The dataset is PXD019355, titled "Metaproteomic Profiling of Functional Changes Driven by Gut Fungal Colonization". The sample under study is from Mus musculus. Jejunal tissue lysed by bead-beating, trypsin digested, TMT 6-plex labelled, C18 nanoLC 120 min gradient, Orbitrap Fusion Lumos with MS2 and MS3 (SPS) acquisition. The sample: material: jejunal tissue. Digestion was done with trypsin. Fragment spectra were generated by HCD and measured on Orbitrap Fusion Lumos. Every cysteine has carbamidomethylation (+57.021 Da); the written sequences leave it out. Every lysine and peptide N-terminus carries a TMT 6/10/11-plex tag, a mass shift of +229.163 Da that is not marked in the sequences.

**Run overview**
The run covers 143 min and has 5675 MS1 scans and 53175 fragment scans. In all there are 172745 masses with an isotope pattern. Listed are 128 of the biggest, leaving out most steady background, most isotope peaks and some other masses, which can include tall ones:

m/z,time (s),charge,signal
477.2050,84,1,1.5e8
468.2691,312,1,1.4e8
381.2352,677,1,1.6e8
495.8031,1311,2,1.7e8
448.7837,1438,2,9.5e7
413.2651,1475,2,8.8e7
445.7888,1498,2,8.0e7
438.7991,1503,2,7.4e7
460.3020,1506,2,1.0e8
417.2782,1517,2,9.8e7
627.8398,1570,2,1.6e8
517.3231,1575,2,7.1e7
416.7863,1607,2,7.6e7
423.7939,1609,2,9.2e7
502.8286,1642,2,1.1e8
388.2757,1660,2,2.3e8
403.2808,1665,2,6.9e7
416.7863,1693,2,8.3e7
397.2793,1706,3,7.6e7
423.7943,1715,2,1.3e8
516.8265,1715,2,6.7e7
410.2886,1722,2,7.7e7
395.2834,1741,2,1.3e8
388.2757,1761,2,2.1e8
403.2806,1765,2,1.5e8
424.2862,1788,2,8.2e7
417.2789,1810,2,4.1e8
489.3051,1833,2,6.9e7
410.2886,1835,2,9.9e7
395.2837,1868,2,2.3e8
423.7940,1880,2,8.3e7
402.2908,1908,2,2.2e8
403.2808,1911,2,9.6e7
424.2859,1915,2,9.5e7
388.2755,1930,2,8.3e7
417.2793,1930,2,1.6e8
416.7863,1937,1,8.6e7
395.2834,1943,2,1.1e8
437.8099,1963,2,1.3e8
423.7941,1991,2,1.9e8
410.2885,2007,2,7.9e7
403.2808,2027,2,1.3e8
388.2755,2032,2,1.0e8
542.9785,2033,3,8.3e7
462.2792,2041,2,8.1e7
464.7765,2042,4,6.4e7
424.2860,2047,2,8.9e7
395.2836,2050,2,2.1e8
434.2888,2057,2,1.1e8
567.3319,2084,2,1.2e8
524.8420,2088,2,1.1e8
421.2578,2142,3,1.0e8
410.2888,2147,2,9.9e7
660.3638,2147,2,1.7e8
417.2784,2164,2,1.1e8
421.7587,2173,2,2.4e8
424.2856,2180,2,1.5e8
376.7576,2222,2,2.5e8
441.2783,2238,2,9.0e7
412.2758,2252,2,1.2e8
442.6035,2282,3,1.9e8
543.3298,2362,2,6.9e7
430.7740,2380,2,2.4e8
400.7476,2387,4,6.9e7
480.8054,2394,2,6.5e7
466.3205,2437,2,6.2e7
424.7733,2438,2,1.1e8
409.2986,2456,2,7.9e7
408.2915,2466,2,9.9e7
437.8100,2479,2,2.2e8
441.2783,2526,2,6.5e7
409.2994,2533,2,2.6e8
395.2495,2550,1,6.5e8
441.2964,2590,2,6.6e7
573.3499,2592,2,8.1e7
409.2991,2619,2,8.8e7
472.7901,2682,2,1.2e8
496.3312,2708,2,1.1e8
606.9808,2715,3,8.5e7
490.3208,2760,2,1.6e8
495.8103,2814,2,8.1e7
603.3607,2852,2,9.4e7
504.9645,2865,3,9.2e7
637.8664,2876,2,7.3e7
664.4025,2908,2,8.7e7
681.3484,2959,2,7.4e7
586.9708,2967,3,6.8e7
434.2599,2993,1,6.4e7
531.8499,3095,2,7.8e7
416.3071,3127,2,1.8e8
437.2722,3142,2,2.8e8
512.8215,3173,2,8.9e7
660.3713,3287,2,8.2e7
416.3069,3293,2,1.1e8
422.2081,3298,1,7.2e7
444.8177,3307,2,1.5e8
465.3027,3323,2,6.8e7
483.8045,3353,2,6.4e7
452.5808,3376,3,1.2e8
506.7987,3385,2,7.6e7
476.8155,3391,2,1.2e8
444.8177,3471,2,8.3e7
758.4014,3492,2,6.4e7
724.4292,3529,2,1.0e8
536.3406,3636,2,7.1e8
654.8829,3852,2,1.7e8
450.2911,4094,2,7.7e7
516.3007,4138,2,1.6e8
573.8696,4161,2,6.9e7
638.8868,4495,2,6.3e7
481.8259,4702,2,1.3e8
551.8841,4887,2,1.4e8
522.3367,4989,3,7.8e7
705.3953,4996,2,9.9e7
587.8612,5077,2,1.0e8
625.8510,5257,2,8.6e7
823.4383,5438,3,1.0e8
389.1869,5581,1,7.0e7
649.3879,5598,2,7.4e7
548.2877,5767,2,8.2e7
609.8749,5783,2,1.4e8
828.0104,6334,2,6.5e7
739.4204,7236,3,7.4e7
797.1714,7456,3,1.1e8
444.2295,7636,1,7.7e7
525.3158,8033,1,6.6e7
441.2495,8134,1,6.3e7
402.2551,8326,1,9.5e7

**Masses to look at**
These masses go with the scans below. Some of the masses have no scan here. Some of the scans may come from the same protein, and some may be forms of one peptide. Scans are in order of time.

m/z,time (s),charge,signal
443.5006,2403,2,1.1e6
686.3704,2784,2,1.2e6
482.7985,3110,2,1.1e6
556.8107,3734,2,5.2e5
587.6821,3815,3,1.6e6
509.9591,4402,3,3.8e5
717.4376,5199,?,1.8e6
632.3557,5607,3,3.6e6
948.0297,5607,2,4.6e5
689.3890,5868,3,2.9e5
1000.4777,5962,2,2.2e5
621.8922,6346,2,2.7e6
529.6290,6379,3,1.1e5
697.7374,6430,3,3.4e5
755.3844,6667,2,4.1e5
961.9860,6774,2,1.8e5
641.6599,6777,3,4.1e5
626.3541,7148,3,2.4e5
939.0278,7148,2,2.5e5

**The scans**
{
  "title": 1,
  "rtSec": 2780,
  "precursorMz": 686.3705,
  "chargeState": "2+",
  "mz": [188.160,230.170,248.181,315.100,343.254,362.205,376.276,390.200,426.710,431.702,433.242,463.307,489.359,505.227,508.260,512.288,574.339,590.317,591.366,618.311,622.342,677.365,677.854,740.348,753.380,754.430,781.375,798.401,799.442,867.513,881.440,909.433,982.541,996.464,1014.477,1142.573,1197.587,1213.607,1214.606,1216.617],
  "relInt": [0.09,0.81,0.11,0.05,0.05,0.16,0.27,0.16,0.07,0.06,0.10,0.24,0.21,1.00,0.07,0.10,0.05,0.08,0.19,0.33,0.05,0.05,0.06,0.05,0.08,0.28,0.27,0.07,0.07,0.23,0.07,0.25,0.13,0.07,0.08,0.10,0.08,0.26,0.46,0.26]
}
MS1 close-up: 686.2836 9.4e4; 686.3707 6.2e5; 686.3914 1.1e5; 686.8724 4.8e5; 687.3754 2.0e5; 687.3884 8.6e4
Candidate peptides: {"CDIYQSK": 0.99}
Source protein: Angiotensin-converting enzyme (Ace, P09470)
Peaks accounted for:
* 230.170 = intact tag
* 362.205 = a1
* 376.276 = y1
* 390.200 = b1
* 463.307 = y2
* 505.227 = b2
* 574.339 = y3-NH3
* 590.317 = a3
* 591.366 = y3
* 618.311 = b3
* 677.365 = p-H2O(2+)
* 677.854 = p-NH3(2+)
* 753.380 = a4
* 754.430 = y4
* 781.375 = b4
* 867.513 = y5
* 881.440 = a5
* 909.433 = b5
* 982.541 = y6
* 996.464 = b6

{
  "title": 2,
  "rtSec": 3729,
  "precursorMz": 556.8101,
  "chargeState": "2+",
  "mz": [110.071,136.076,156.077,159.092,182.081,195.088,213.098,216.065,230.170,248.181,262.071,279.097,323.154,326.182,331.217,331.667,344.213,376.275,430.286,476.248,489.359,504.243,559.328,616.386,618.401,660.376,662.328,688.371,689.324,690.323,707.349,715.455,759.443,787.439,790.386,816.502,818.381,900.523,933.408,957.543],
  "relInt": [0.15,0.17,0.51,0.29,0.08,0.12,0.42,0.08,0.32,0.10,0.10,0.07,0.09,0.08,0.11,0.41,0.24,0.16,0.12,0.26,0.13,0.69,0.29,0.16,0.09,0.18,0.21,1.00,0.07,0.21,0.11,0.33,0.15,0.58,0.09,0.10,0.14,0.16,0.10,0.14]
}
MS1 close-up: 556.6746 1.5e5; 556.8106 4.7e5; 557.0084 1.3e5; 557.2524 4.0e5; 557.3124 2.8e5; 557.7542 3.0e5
Candidate peptides: {"TVEEVLGH": 0.99}
Source protein: Sarcoplasmic/endoplasmic reticulum calcium ATPase 2 (Atp2a2, O55143)
Peaks accounted for:
* 110.071 = Imm-H
* 156.077 = y1
* 195.088 = y2-H2O
* 213.098 = y2
* 230.170 = intact tag
* 326.182 = y3
* 331.217 = b1
* 430.286 = b2
* 559.328 = b3
* 660.376 = a4
* 688.371 = b4
* 759.443 = a5
* 787.439 = b5
* 900.523 = b6
* 957.543 = b7

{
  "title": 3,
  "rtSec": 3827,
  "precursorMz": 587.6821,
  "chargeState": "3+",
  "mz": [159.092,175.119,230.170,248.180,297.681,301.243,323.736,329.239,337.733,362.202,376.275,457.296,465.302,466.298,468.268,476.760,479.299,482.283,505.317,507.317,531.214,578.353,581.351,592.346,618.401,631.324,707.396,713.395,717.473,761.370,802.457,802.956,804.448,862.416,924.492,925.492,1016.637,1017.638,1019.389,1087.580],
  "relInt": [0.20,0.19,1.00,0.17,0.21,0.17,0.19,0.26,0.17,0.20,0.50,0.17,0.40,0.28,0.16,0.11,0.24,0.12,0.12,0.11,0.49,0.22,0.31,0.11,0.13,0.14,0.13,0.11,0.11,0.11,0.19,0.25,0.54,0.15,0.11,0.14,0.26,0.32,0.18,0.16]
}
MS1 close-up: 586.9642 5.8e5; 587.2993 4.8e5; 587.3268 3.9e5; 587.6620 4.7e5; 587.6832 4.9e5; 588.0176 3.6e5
Candidate peptides: {"SKPWPEAMK": 0.99}
Source protein: Angiotensin-converting enzyme (Ace, P09470)
Peaks accounted for:
* 159.092 = Imm-W
* 230.170 = intact tag
* 337.733 = b2(2+)
* 376.275 = y1
* 479.299 = b4(2+)
* 482.283 = y8(3+)
* 507.317 = y2
* 578.353 = y3
* 592.346 = b6(2+)
* 707.396 = y4
* 804.448 = y5
* 1087.580 = y7

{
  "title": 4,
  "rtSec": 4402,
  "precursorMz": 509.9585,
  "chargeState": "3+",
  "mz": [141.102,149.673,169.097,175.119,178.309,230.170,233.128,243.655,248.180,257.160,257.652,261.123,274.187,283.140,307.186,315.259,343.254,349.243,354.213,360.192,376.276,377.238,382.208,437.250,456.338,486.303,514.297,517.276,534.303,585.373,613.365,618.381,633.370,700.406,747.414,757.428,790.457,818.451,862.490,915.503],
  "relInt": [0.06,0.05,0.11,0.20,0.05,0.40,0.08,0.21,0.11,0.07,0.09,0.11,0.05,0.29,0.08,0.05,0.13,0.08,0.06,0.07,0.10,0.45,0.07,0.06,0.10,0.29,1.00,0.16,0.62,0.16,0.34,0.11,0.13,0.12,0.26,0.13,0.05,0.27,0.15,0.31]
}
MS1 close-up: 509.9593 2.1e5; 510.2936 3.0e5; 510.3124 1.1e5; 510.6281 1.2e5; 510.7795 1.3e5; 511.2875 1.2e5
Candidate peptides: {"FHVPANVPYVR": 0.99}
Source protein: Angiotensin-converting enzyme (Ace, P09470)
Peaks accounted for:
* 141.102 = internal PA-CO
* 169.097 = internal PA
* 175.119 = y1
* 230.170 = intact tag
* 233.128 = internal PY-CO
* 257.160 = y2-NH3
* 257.652 = b2(2+)
* 261.123 = internal PY
* 274.187 = y2
* 283.140 = internal PAN
* 307.186 = b3(2+)
* 349.243 = a1
* 360.192 = internal VPY
* 377.238 = b1
* 382.208 = internal VPAN
* 437.250 = y3
* 486.303 = a2
* 514.297 = b2
* 517.276 = y4-NH3
* 534.303 = y4
* 585.373 = a3
* 613.365 = b3
* 633.370 = y5
* 747.414 = y6
* 818.451 = y7
* 915.503 = y8

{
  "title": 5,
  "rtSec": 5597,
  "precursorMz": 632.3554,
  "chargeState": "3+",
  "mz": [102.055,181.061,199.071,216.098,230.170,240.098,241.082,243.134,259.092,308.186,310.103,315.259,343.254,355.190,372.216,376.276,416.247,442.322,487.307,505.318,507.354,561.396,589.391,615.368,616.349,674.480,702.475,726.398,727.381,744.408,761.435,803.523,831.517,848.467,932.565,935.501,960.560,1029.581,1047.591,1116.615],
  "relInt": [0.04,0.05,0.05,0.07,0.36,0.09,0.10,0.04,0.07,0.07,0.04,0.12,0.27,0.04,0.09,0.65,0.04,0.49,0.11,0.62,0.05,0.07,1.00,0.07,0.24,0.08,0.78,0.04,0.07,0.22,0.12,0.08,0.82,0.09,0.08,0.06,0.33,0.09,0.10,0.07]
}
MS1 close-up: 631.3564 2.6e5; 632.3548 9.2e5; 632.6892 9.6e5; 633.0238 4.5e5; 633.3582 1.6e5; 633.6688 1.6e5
Candidate peptides: {"IVFLEESSQQEK": 0.99}
Source protein: Guanine deaminase (Gda, Q9R111)
Peaks accounted for:
* 102.055 = Imm-E
* 216.098 = internal SQ
* 230.170 = intact tag
* 241.082 = internal EE-H2O
* 243.134 = internal LE
* 259.092 = internal EE
* 308.186 = y3-H2O(2+)
* 315.259 = a1
* 343.254 = b1
* 372.216 = y4-H2O(2+)
* 376.276 = y1
* 442.322 = b2
* 487.307 = y2-H2O
* 505.318 = y2
* 561.396 = a3
* 589.391 = b3
* 615.368 = y3-H2O
* 616.349 = y3-NH3
* 674.480 = a4
* 702.475 = b4
* 744.408 = y4-NH3
* 761.435 = y4
* 803.523 = a5
* 831.517 = b5
* 848.467 = y5
* 932.565 = a6
* 935.501 = y6
* 960.560 = b6
* 1029.581 = b7-H2O
* 1047.591 = b7
* 1116.615 = b8-H2O

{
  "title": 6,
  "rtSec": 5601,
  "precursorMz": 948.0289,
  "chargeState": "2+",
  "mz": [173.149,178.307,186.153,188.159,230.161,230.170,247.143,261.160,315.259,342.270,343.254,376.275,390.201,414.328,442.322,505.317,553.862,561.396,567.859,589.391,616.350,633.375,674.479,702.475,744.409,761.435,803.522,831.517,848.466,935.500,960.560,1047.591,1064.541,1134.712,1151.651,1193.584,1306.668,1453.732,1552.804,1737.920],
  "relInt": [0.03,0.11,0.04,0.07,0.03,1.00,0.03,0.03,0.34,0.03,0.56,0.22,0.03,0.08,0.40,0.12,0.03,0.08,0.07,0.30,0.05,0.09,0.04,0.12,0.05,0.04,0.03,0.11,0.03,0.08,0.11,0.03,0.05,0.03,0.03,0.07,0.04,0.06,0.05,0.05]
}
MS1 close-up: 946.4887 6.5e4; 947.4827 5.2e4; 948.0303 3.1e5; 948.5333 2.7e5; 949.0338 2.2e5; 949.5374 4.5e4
The same neutral mass as scan 5, at another charge and at about the same time. Recurring here: scan 5's b5, b6, b7, y1, y2, y4, y5 and y6.
Candidate peptides: {"IVFLEESSQQEK": 0.99}
Source protein: Guanine deaminase (Gda, Q9R111)
Peaks accounted for:
* 230.170 = intact tag
* 247.143 = internal VF
* 261.160 = internal FL
* 315.259 = a1
* 343.254 = b1
* 376.275 = y1
* 390.201 = internal FLE
* 414.328 = a2
* 442.322 = b2
* 505.317 = y2
* 561.396 = a3
* 589.391 = b3
* 616.350 = y3-NH3
* 633.375 = y3
* 674.479 = a4
* 702.475 = b4
* 744.409 = y4-NH3
* 761.435 = y4
* 803.522 = a5
* 831.517 = b5
* 848.466 = y5
* 935.500 = y6
* 960.560 = b6
* 1047.591 = b7
* 1064.541 = y7
* 1193.584 = y8
* 1306.668 = y9
* 1453.732 = y10
* 1552.804 = y11

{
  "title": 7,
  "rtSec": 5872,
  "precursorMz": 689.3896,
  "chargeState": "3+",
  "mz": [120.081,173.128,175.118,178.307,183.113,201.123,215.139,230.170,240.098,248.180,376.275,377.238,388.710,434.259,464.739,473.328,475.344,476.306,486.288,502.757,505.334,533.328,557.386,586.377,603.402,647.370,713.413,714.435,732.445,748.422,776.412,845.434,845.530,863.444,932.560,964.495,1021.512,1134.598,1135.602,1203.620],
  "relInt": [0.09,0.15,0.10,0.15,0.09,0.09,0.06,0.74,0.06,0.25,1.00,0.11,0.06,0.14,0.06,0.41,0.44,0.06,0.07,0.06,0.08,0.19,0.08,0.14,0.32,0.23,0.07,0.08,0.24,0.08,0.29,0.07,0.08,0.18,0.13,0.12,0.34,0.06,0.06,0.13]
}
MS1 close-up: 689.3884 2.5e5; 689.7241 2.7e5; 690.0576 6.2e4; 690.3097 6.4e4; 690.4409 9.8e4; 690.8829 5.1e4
Candidate peptides: {"FGVNESTGLSLEQVK": 0.99}
Source protein: Sarcoplasmic/endoplasmic reticulum calcium ATPase 2 (Atp2a2, O55143)
Peaks accounted for:
* 120.081 = Imm-F
* 173.128 = internal LS-CO
* 183.113 = internal LS-H2O
* 201.123 = internal LS
* 230.170 = intact tag
* 376.275 = y1
* 377.238 = b1
* 434.259 = b2
* 475.344 = y2
* 505.334 = a3
* 533.328 = b3
* 586.377 = y3-NH3
* 603.402 = y3
* 647.370 = b4
* 714.435 = y4-H2O
* 732.445 = y4
* 748.422 = a5
* 776.412 = b5
* 845.434 = b6-H2O
* 845.530 = y5
* 863.444 = b6
* 932.560 = y6
* 964.495 = b7
* 1021.512 = b8
* 1134.598 = b9
* 1135.602 = b9 isotope
* 1203.620 = b10-H2O

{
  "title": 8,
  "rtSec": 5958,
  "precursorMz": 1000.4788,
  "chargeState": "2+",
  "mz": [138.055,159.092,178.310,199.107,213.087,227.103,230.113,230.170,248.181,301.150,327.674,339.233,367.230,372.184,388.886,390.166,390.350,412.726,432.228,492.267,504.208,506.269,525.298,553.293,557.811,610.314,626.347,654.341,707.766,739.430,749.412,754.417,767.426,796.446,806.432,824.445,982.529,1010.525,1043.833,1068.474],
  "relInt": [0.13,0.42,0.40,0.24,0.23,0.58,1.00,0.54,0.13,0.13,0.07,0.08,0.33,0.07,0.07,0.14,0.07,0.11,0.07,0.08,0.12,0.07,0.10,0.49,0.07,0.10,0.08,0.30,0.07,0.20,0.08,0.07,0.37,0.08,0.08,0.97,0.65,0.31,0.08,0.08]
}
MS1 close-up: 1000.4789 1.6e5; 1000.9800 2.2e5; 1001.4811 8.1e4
Candidate peptides: {"HGETLGWPEYNWAPN": 0.99}
Source protein: Angiotensin-converting enzyme (Ace, P09470)
Peaks accounted for:
* 159.092 = Imm-W
* 199.107 = internal PE-CO
* 213.087 = y2-NH3
* 227.103 = internal PE
* 230.113 = y2
* 230.170 = intact tag
* 301.150 = y3
* 339.233 = a1
* 367.230 = b1
* 390.166 = internal PEY
* 504.208 = internal PEYN
* 525.298 = a3
* 553.293 = b3
* 626.347 = a4
* 654.341 = b4
* 739.430 = a5
* 749.412 = b5-H2O
* 767.426 = b5
* 796.446 = a6
* 806.432 = b6-H2O
* 824.445 = b6
* 982.529 = a7
* 1010.525 = b7

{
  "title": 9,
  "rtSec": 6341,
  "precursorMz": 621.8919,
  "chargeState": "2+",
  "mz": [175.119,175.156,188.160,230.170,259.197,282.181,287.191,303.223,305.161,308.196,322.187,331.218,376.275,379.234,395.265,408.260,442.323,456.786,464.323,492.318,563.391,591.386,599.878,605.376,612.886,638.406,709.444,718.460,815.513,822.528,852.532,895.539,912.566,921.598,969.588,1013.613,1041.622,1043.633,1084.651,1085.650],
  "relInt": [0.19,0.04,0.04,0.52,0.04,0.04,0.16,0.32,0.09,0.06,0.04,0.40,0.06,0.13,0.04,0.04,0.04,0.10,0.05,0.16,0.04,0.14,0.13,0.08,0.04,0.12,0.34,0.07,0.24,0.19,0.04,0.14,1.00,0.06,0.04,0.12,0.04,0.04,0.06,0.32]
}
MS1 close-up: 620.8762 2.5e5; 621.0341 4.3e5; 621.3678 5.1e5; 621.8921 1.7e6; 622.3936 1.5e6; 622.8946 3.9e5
Candidate peptides: {"TPPLALVFR": 0.99}
Source protein: Guanine deaminase (Gda, Q9R111)
Peaks accounted for:
* 175.119 = y1
* 230.170 = intact tag
* 282.181 = internal PLA
* 303.223 = a1
* 305.161 = y2-NH3
* 308.196 = internal PPL
* 322.187 = y2
* 331.218 = b1
* 379.234 = internal PPLA
* 395.265 = internal PLAL
* 408.260 = y7(2+)
* 456.786 = y8(2+)
* 492.318 = internal PPLAL
* 591.386 = internal PPLALV
* 605.376 = y5
* 612.886 = p-H2O(2+)
* 638.406 = b4
* 709.444 = b5
* 718.460 = y6
* 815.513 = y7
* 822.528 = b6
* 895.539 = y8-NH3
* 912.566 = y8
* 921.598 = b7

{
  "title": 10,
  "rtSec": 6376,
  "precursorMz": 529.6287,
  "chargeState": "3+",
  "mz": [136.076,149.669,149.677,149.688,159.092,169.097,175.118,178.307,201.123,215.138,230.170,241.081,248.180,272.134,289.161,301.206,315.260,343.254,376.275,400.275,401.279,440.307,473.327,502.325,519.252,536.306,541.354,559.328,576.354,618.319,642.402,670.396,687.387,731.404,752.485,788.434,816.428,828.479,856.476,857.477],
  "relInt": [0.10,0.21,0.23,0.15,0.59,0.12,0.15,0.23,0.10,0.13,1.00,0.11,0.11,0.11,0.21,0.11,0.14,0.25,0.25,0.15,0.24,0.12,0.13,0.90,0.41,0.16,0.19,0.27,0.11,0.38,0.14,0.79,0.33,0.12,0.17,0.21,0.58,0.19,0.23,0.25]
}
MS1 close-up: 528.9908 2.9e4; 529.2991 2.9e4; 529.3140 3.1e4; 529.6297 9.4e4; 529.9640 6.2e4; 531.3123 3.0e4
Candidate peptides: {"PLTEWLVTENR": 0.99}
Source protein: Angiotensin-converting enzyme (Ace, P09470)
Peaks accounted for:
* 159.092 = Imm-W
* 175.118 = y1
* 230.170 = intact tag
* 272.134 = y2-NH3
* 289.161 = y2
* 440.307 = b2
* 519.252 = y4
* 541.354 = b3
* 618.319 = y5
* 642.402 = a4
* 670.396 = b4
* 731.404 = y6
* 828.479 = a5
* 856.476 = b5
* 857.477 = b5 isotope

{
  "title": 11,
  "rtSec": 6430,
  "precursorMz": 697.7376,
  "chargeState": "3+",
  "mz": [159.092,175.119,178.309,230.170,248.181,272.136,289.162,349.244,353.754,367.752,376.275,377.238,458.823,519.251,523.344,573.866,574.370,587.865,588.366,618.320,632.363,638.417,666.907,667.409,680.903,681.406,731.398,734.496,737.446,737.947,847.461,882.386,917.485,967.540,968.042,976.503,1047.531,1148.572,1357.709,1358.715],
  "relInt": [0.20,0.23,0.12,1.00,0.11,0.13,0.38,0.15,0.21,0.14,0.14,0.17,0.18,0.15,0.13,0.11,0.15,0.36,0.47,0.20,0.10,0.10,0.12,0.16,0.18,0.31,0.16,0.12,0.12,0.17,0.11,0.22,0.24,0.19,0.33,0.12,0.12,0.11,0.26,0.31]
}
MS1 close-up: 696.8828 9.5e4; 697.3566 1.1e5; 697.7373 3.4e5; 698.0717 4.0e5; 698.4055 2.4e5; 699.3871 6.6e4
Against scan 10, the neutral mass is about 504.33 Da heavier. The peaks in common include scan 10's y1, y2, y4, y5 and y6.
Candidate peptides: {"FKPLTEWLVTENR": 0.99}
Source protein: Angiotensin-converting enzyme (Ace, P09470)
Peaks accounted for:
* 159.092 = Imm-W
* 175.119 = y1
* 230.170 = intact tag
* 272.136 = y2-NH3
* 289.162 = y2
* 349.244 = a1
* 367.752 = b2(2+)
* 377.238 = b1
* 519.251 = y4
* 523.344 = b5(2+)
* 587.865 = b6(2+)
* 588.366 = b6(2+) isotope
* 618.320 = y5
* 680.903 = b7(2+)
* 731.398 = y6
* 734.496 = b2
* 737.446 = b8(2+)
* 737.947 = b8(2+) isotope
* 917.485 = y7
* 1357.709 = y11
* 1358.715 = y11 isotope

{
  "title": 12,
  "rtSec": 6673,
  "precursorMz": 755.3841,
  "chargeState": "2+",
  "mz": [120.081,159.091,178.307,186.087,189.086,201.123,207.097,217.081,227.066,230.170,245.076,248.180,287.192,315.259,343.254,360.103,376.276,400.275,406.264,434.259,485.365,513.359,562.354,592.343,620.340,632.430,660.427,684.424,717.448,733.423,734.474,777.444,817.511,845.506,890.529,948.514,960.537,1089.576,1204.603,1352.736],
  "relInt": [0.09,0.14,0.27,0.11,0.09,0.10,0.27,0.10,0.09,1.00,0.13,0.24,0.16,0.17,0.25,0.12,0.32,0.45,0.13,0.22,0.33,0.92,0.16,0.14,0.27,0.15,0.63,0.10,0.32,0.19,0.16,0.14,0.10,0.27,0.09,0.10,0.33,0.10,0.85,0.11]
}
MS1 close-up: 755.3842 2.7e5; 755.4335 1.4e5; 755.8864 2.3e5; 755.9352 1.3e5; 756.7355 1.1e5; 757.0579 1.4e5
Candidate peptides: {"IGIFGQDEDVTS": 0.99}
Source protein: Sarcoplasmic/endoplasmic reticulum calcium ATPase 2 (Atp2a2, O55143)
Peaks accounted for:
* 120.081 = Imm-F
* 186.087 = internal GQ
* 189.086 = y2-H2O
* 201.123 = internal VT
* 207.097 = y2
* 217.081 = internal DE-CO
* 227.066 = internal DE-H2O
* 230.170 = intact tag
* 245.076 = internal DE
* 315.259 = a1
* 343.254 = b1
* 360.103 = internal DED
* 400.275 = b2
* 485.365 = a3
* 513.359 = b3
* 632.430 = a4
* 660.427 = b4
* 717.448 = b5
* 817.511 = a6
* 845.506 = b6
* 960.537 = b7
* 1089.576 = b8
* 1204.603 = b9

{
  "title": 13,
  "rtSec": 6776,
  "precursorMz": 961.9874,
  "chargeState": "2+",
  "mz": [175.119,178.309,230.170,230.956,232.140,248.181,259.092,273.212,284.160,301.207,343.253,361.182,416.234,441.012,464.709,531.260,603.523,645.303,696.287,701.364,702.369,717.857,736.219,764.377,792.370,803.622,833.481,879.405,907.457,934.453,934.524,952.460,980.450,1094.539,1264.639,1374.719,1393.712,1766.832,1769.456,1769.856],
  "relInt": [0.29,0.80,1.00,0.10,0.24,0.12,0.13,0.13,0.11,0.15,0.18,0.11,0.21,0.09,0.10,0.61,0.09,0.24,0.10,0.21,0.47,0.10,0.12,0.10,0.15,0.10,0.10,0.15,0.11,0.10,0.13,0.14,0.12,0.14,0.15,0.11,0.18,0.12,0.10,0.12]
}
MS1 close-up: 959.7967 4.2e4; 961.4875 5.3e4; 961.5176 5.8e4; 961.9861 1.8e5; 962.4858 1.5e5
Candidate peptides: {"ADDNFSTIVAAVEEGR": 0.99}
Source protein: Sarcoplasmic/endoplasmic reticulum calcium ATPase 2 (Atp2a2, O55143) (or a close relative)
Peaks accounted for:
* 175.119 = y1
* 230.170 = intact tag
* 232.140 = y2
* 273.212 = a1
* 301.207 = b1
* 361.182 = y3
* 416.234 = b2
* 531.260 = b3
* 645.303 = b4
* 764.377 = a5
* 792.370 = b5
* 879.405 = b6
* 952.460 = a7
* 980.450 = b7

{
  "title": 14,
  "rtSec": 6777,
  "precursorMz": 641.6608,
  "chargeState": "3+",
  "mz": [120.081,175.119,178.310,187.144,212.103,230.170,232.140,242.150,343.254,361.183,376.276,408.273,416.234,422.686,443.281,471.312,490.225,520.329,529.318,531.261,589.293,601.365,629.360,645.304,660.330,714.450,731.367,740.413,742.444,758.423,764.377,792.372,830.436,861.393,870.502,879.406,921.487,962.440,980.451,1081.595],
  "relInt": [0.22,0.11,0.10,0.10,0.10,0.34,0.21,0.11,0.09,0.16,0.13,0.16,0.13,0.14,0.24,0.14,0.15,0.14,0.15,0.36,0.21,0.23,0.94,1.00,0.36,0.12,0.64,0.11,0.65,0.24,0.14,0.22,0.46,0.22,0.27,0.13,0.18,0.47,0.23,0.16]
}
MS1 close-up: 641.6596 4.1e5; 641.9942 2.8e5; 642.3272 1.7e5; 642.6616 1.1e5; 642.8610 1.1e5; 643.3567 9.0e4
Same neutral mass as scan 13, at another charge and at about the same time. Recurring here: scan 13's b3, b4, b5, b6, b7, y1, y2 and y3.
Candidate peptides: {"ADDNFSTIVAAVEEGR": 0.99}
Source protein: Sarcoplasmic/endoplasmic reticulum calcium ATPase 2 (Atp2a2, O55143) (or a close relative)
Peaks accounted for:
* 120.081 = Imm-F
* 175.119 = y1
* 230.170 = intact tag
* 232.140 = y2
* 242.150 = internal VAA
* 361.183 = y3
* 416.234 = b2
* 490.225 = y4
* 531.261 = b3
* 589.293 = y5
* 645.304 = b4
* 660.330 = y6
* 731.367 = y7
* 764.377 = a5
* 792.372 = b5
* 830.436 = y8
* 861.393 = b6-H2O
* 879.406 = b6
* 962.440 = b7-H2O
* 980.451 = b7

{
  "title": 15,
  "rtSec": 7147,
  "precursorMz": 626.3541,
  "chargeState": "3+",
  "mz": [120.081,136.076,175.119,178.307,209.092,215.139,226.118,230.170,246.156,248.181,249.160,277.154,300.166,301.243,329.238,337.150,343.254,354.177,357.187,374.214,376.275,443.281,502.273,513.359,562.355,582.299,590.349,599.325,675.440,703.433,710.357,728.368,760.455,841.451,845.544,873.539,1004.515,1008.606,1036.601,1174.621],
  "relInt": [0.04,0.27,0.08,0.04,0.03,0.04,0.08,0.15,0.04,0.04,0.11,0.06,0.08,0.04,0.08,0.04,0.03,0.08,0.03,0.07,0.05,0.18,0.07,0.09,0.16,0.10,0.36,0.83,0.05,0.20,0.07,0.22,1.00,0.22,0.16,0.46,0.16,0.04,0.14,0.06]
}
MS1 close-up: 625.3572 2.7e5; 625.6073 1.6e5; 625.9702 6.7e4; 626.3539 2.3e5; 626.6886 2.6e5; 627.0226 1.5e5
Candidate peptides: {"VNFLGLYLEPQQAR": 0.99}
Source protein: Angiotensin-converting enzyme (Ace, P09470)
Peaks accounted for:
* 120.081 = Imm-F
* 136.076 = Imm-Y
* 175.119 = y1
* 226.118 = internal PQ
* 230.170 = intact tag
* 246.156 = y2
* 249.160 = internal LY-CO
* 277.154 = internal LY
* 300.166 = y5(2+)
* 301.243 = a1
* 329.238 = b1
* 354.177 = internal PQQ
* 357.187 = y3-NH3
* 374.214 = y3
* 443.281 = b2
* 502.273 = y4
* 562.355 = a3
* 582.299 = y5-NH3
* 590.349 = b3
* 599.325 = y5
* 675.440 = a4
* 703.433 = b4
* 710.357 = y6-H2O
* 728.368 = y6
* 760.455 = b5
* 841.451 = y7
* 845.544 = a6
* 873.539 = b6
* 1004.515 = y8
* 1008.606 = a7
* 1036.601 = b7
* 1174.621 = y10

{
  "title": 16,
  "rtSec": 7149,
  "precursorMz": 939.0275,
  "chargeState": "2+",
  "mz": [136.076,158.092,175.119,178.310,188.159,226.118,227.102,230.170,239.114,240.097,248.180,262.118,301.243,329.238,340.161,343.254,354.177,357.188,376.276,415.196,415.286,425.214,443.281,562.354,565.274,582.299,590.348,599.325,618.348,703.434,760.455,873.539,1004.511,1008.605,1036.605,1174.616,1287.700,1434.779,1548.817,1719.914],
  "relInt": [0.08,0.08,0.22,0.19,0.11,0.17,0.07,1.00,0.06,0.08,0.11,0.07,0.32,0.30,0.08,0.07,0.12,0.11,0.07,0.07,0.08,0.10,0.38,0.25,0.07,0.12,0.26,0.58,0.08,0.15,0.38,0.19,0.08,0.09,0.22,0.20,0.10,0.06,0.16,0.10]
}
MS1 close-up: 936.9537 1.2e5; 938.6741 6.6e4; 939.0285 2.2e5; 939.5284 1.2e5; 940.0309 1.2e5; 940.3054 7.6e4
Same neutral mass as scan 15, at another charge and at about the same time. Shared peaks include scan 15's b4, b5, b6, b7, y1, y5, y8 and y10.
Candidate peptides: {"VNFLGLYLEPQQAR": 0.99}
Source protein: Angiotensin-converting enzyme (Ace, P09470)
Peaks accounted for:
* 136.076 = Imm-Y
* 158.092 = y1-NH3
* 175.119 = y1
* 226.118 = internal PQ
* 227.102 = internal EP
* 230.170 = intact tag
* 262.118 = internal NF
* 301.243 = a1
* 329.238 = b1
* 354.177 = internal PQQ
* 357.188 = y3-NH3
* 415.286 = a2
* 425.214 = internal PQQA
* 443.281 = b2
* 562.354 = a3
* 582.299 = y5-NH3
* 590.348 = b3
* 599.325 = y5
* 703.434 = b4
* 760.455 = b5
* 873.539 = b6
* 1004.511 = y8
* 1008.605 = a7
* 1036.605 = b7
* 1174.616 = y10
* 1287.700 = y11
* 1434.779 = y12
* 1548.817 = y13

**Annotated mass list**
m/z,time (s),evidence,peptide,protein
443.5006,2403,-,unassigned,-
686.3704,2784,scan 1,CDIYQSK,Ace
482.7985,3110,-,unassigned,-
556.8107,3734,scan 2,TVEEVLGH,Atp2a2
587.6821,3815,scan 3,SKPWPEAMK,Ace
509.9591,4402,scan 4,FHVPANVPYVR,Ace
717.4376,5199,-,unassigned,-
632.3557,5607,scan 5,IVFLEESSQQEK,Gda
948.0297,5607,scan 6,IVFLEESSQQEK,Gda
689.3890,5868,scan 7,FGVNESTGLSLEQVK,Atp2a2
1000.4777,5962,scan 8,HGETLGWPEYNWAPN,Ace
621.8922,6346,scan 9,TPPLALVFR,Gda
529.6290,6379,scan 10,PLTEWLVTENR,Ace
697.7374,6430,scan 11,FKPLTEWLVTENR,Ace
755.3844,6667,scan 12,IGIFGQDEDVTS,Atp2a2
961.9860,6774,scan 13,ADDNFSTIVAAVEEGR,Atp2a2 (or a close relative)
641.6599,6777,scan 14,ADDNFSTIVAAVEEGR,Atp2a2 (or a close relative)
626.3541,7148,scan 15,VNFLGLYLEPQQAR,Ace
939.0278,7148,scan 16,VNFLGLYLEPQQAR,Ace

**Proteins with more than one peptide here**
- Scans 1, 3, 4, 8, 10, 11, 15 and 16: 7 peptides of Angiotensin-converting enzyme (Ace, P09470). These scans cover residues 1122-1132, 1160-1166, 1181-1189, 1206-1218, 1220-1234 and 1248-1261 of its 1312 residues.
- Scans 2, 7, 12, 13 and 14: 4 peptides of Sarcoplasmic/endoplasmic reticulum calcium ATPase 2 (Atp2a2, O55143). These scans cover residues 8-30, 638-649 and 735-750 of its 1044 residues. 1 of the peptides could also come from a close relative.
- Scans 5, 6 and 9: 2 peptides of Guanine deaminase (Gda, Q9R111). These scans cover residues 6-14 and 42-53 of its 454 residues.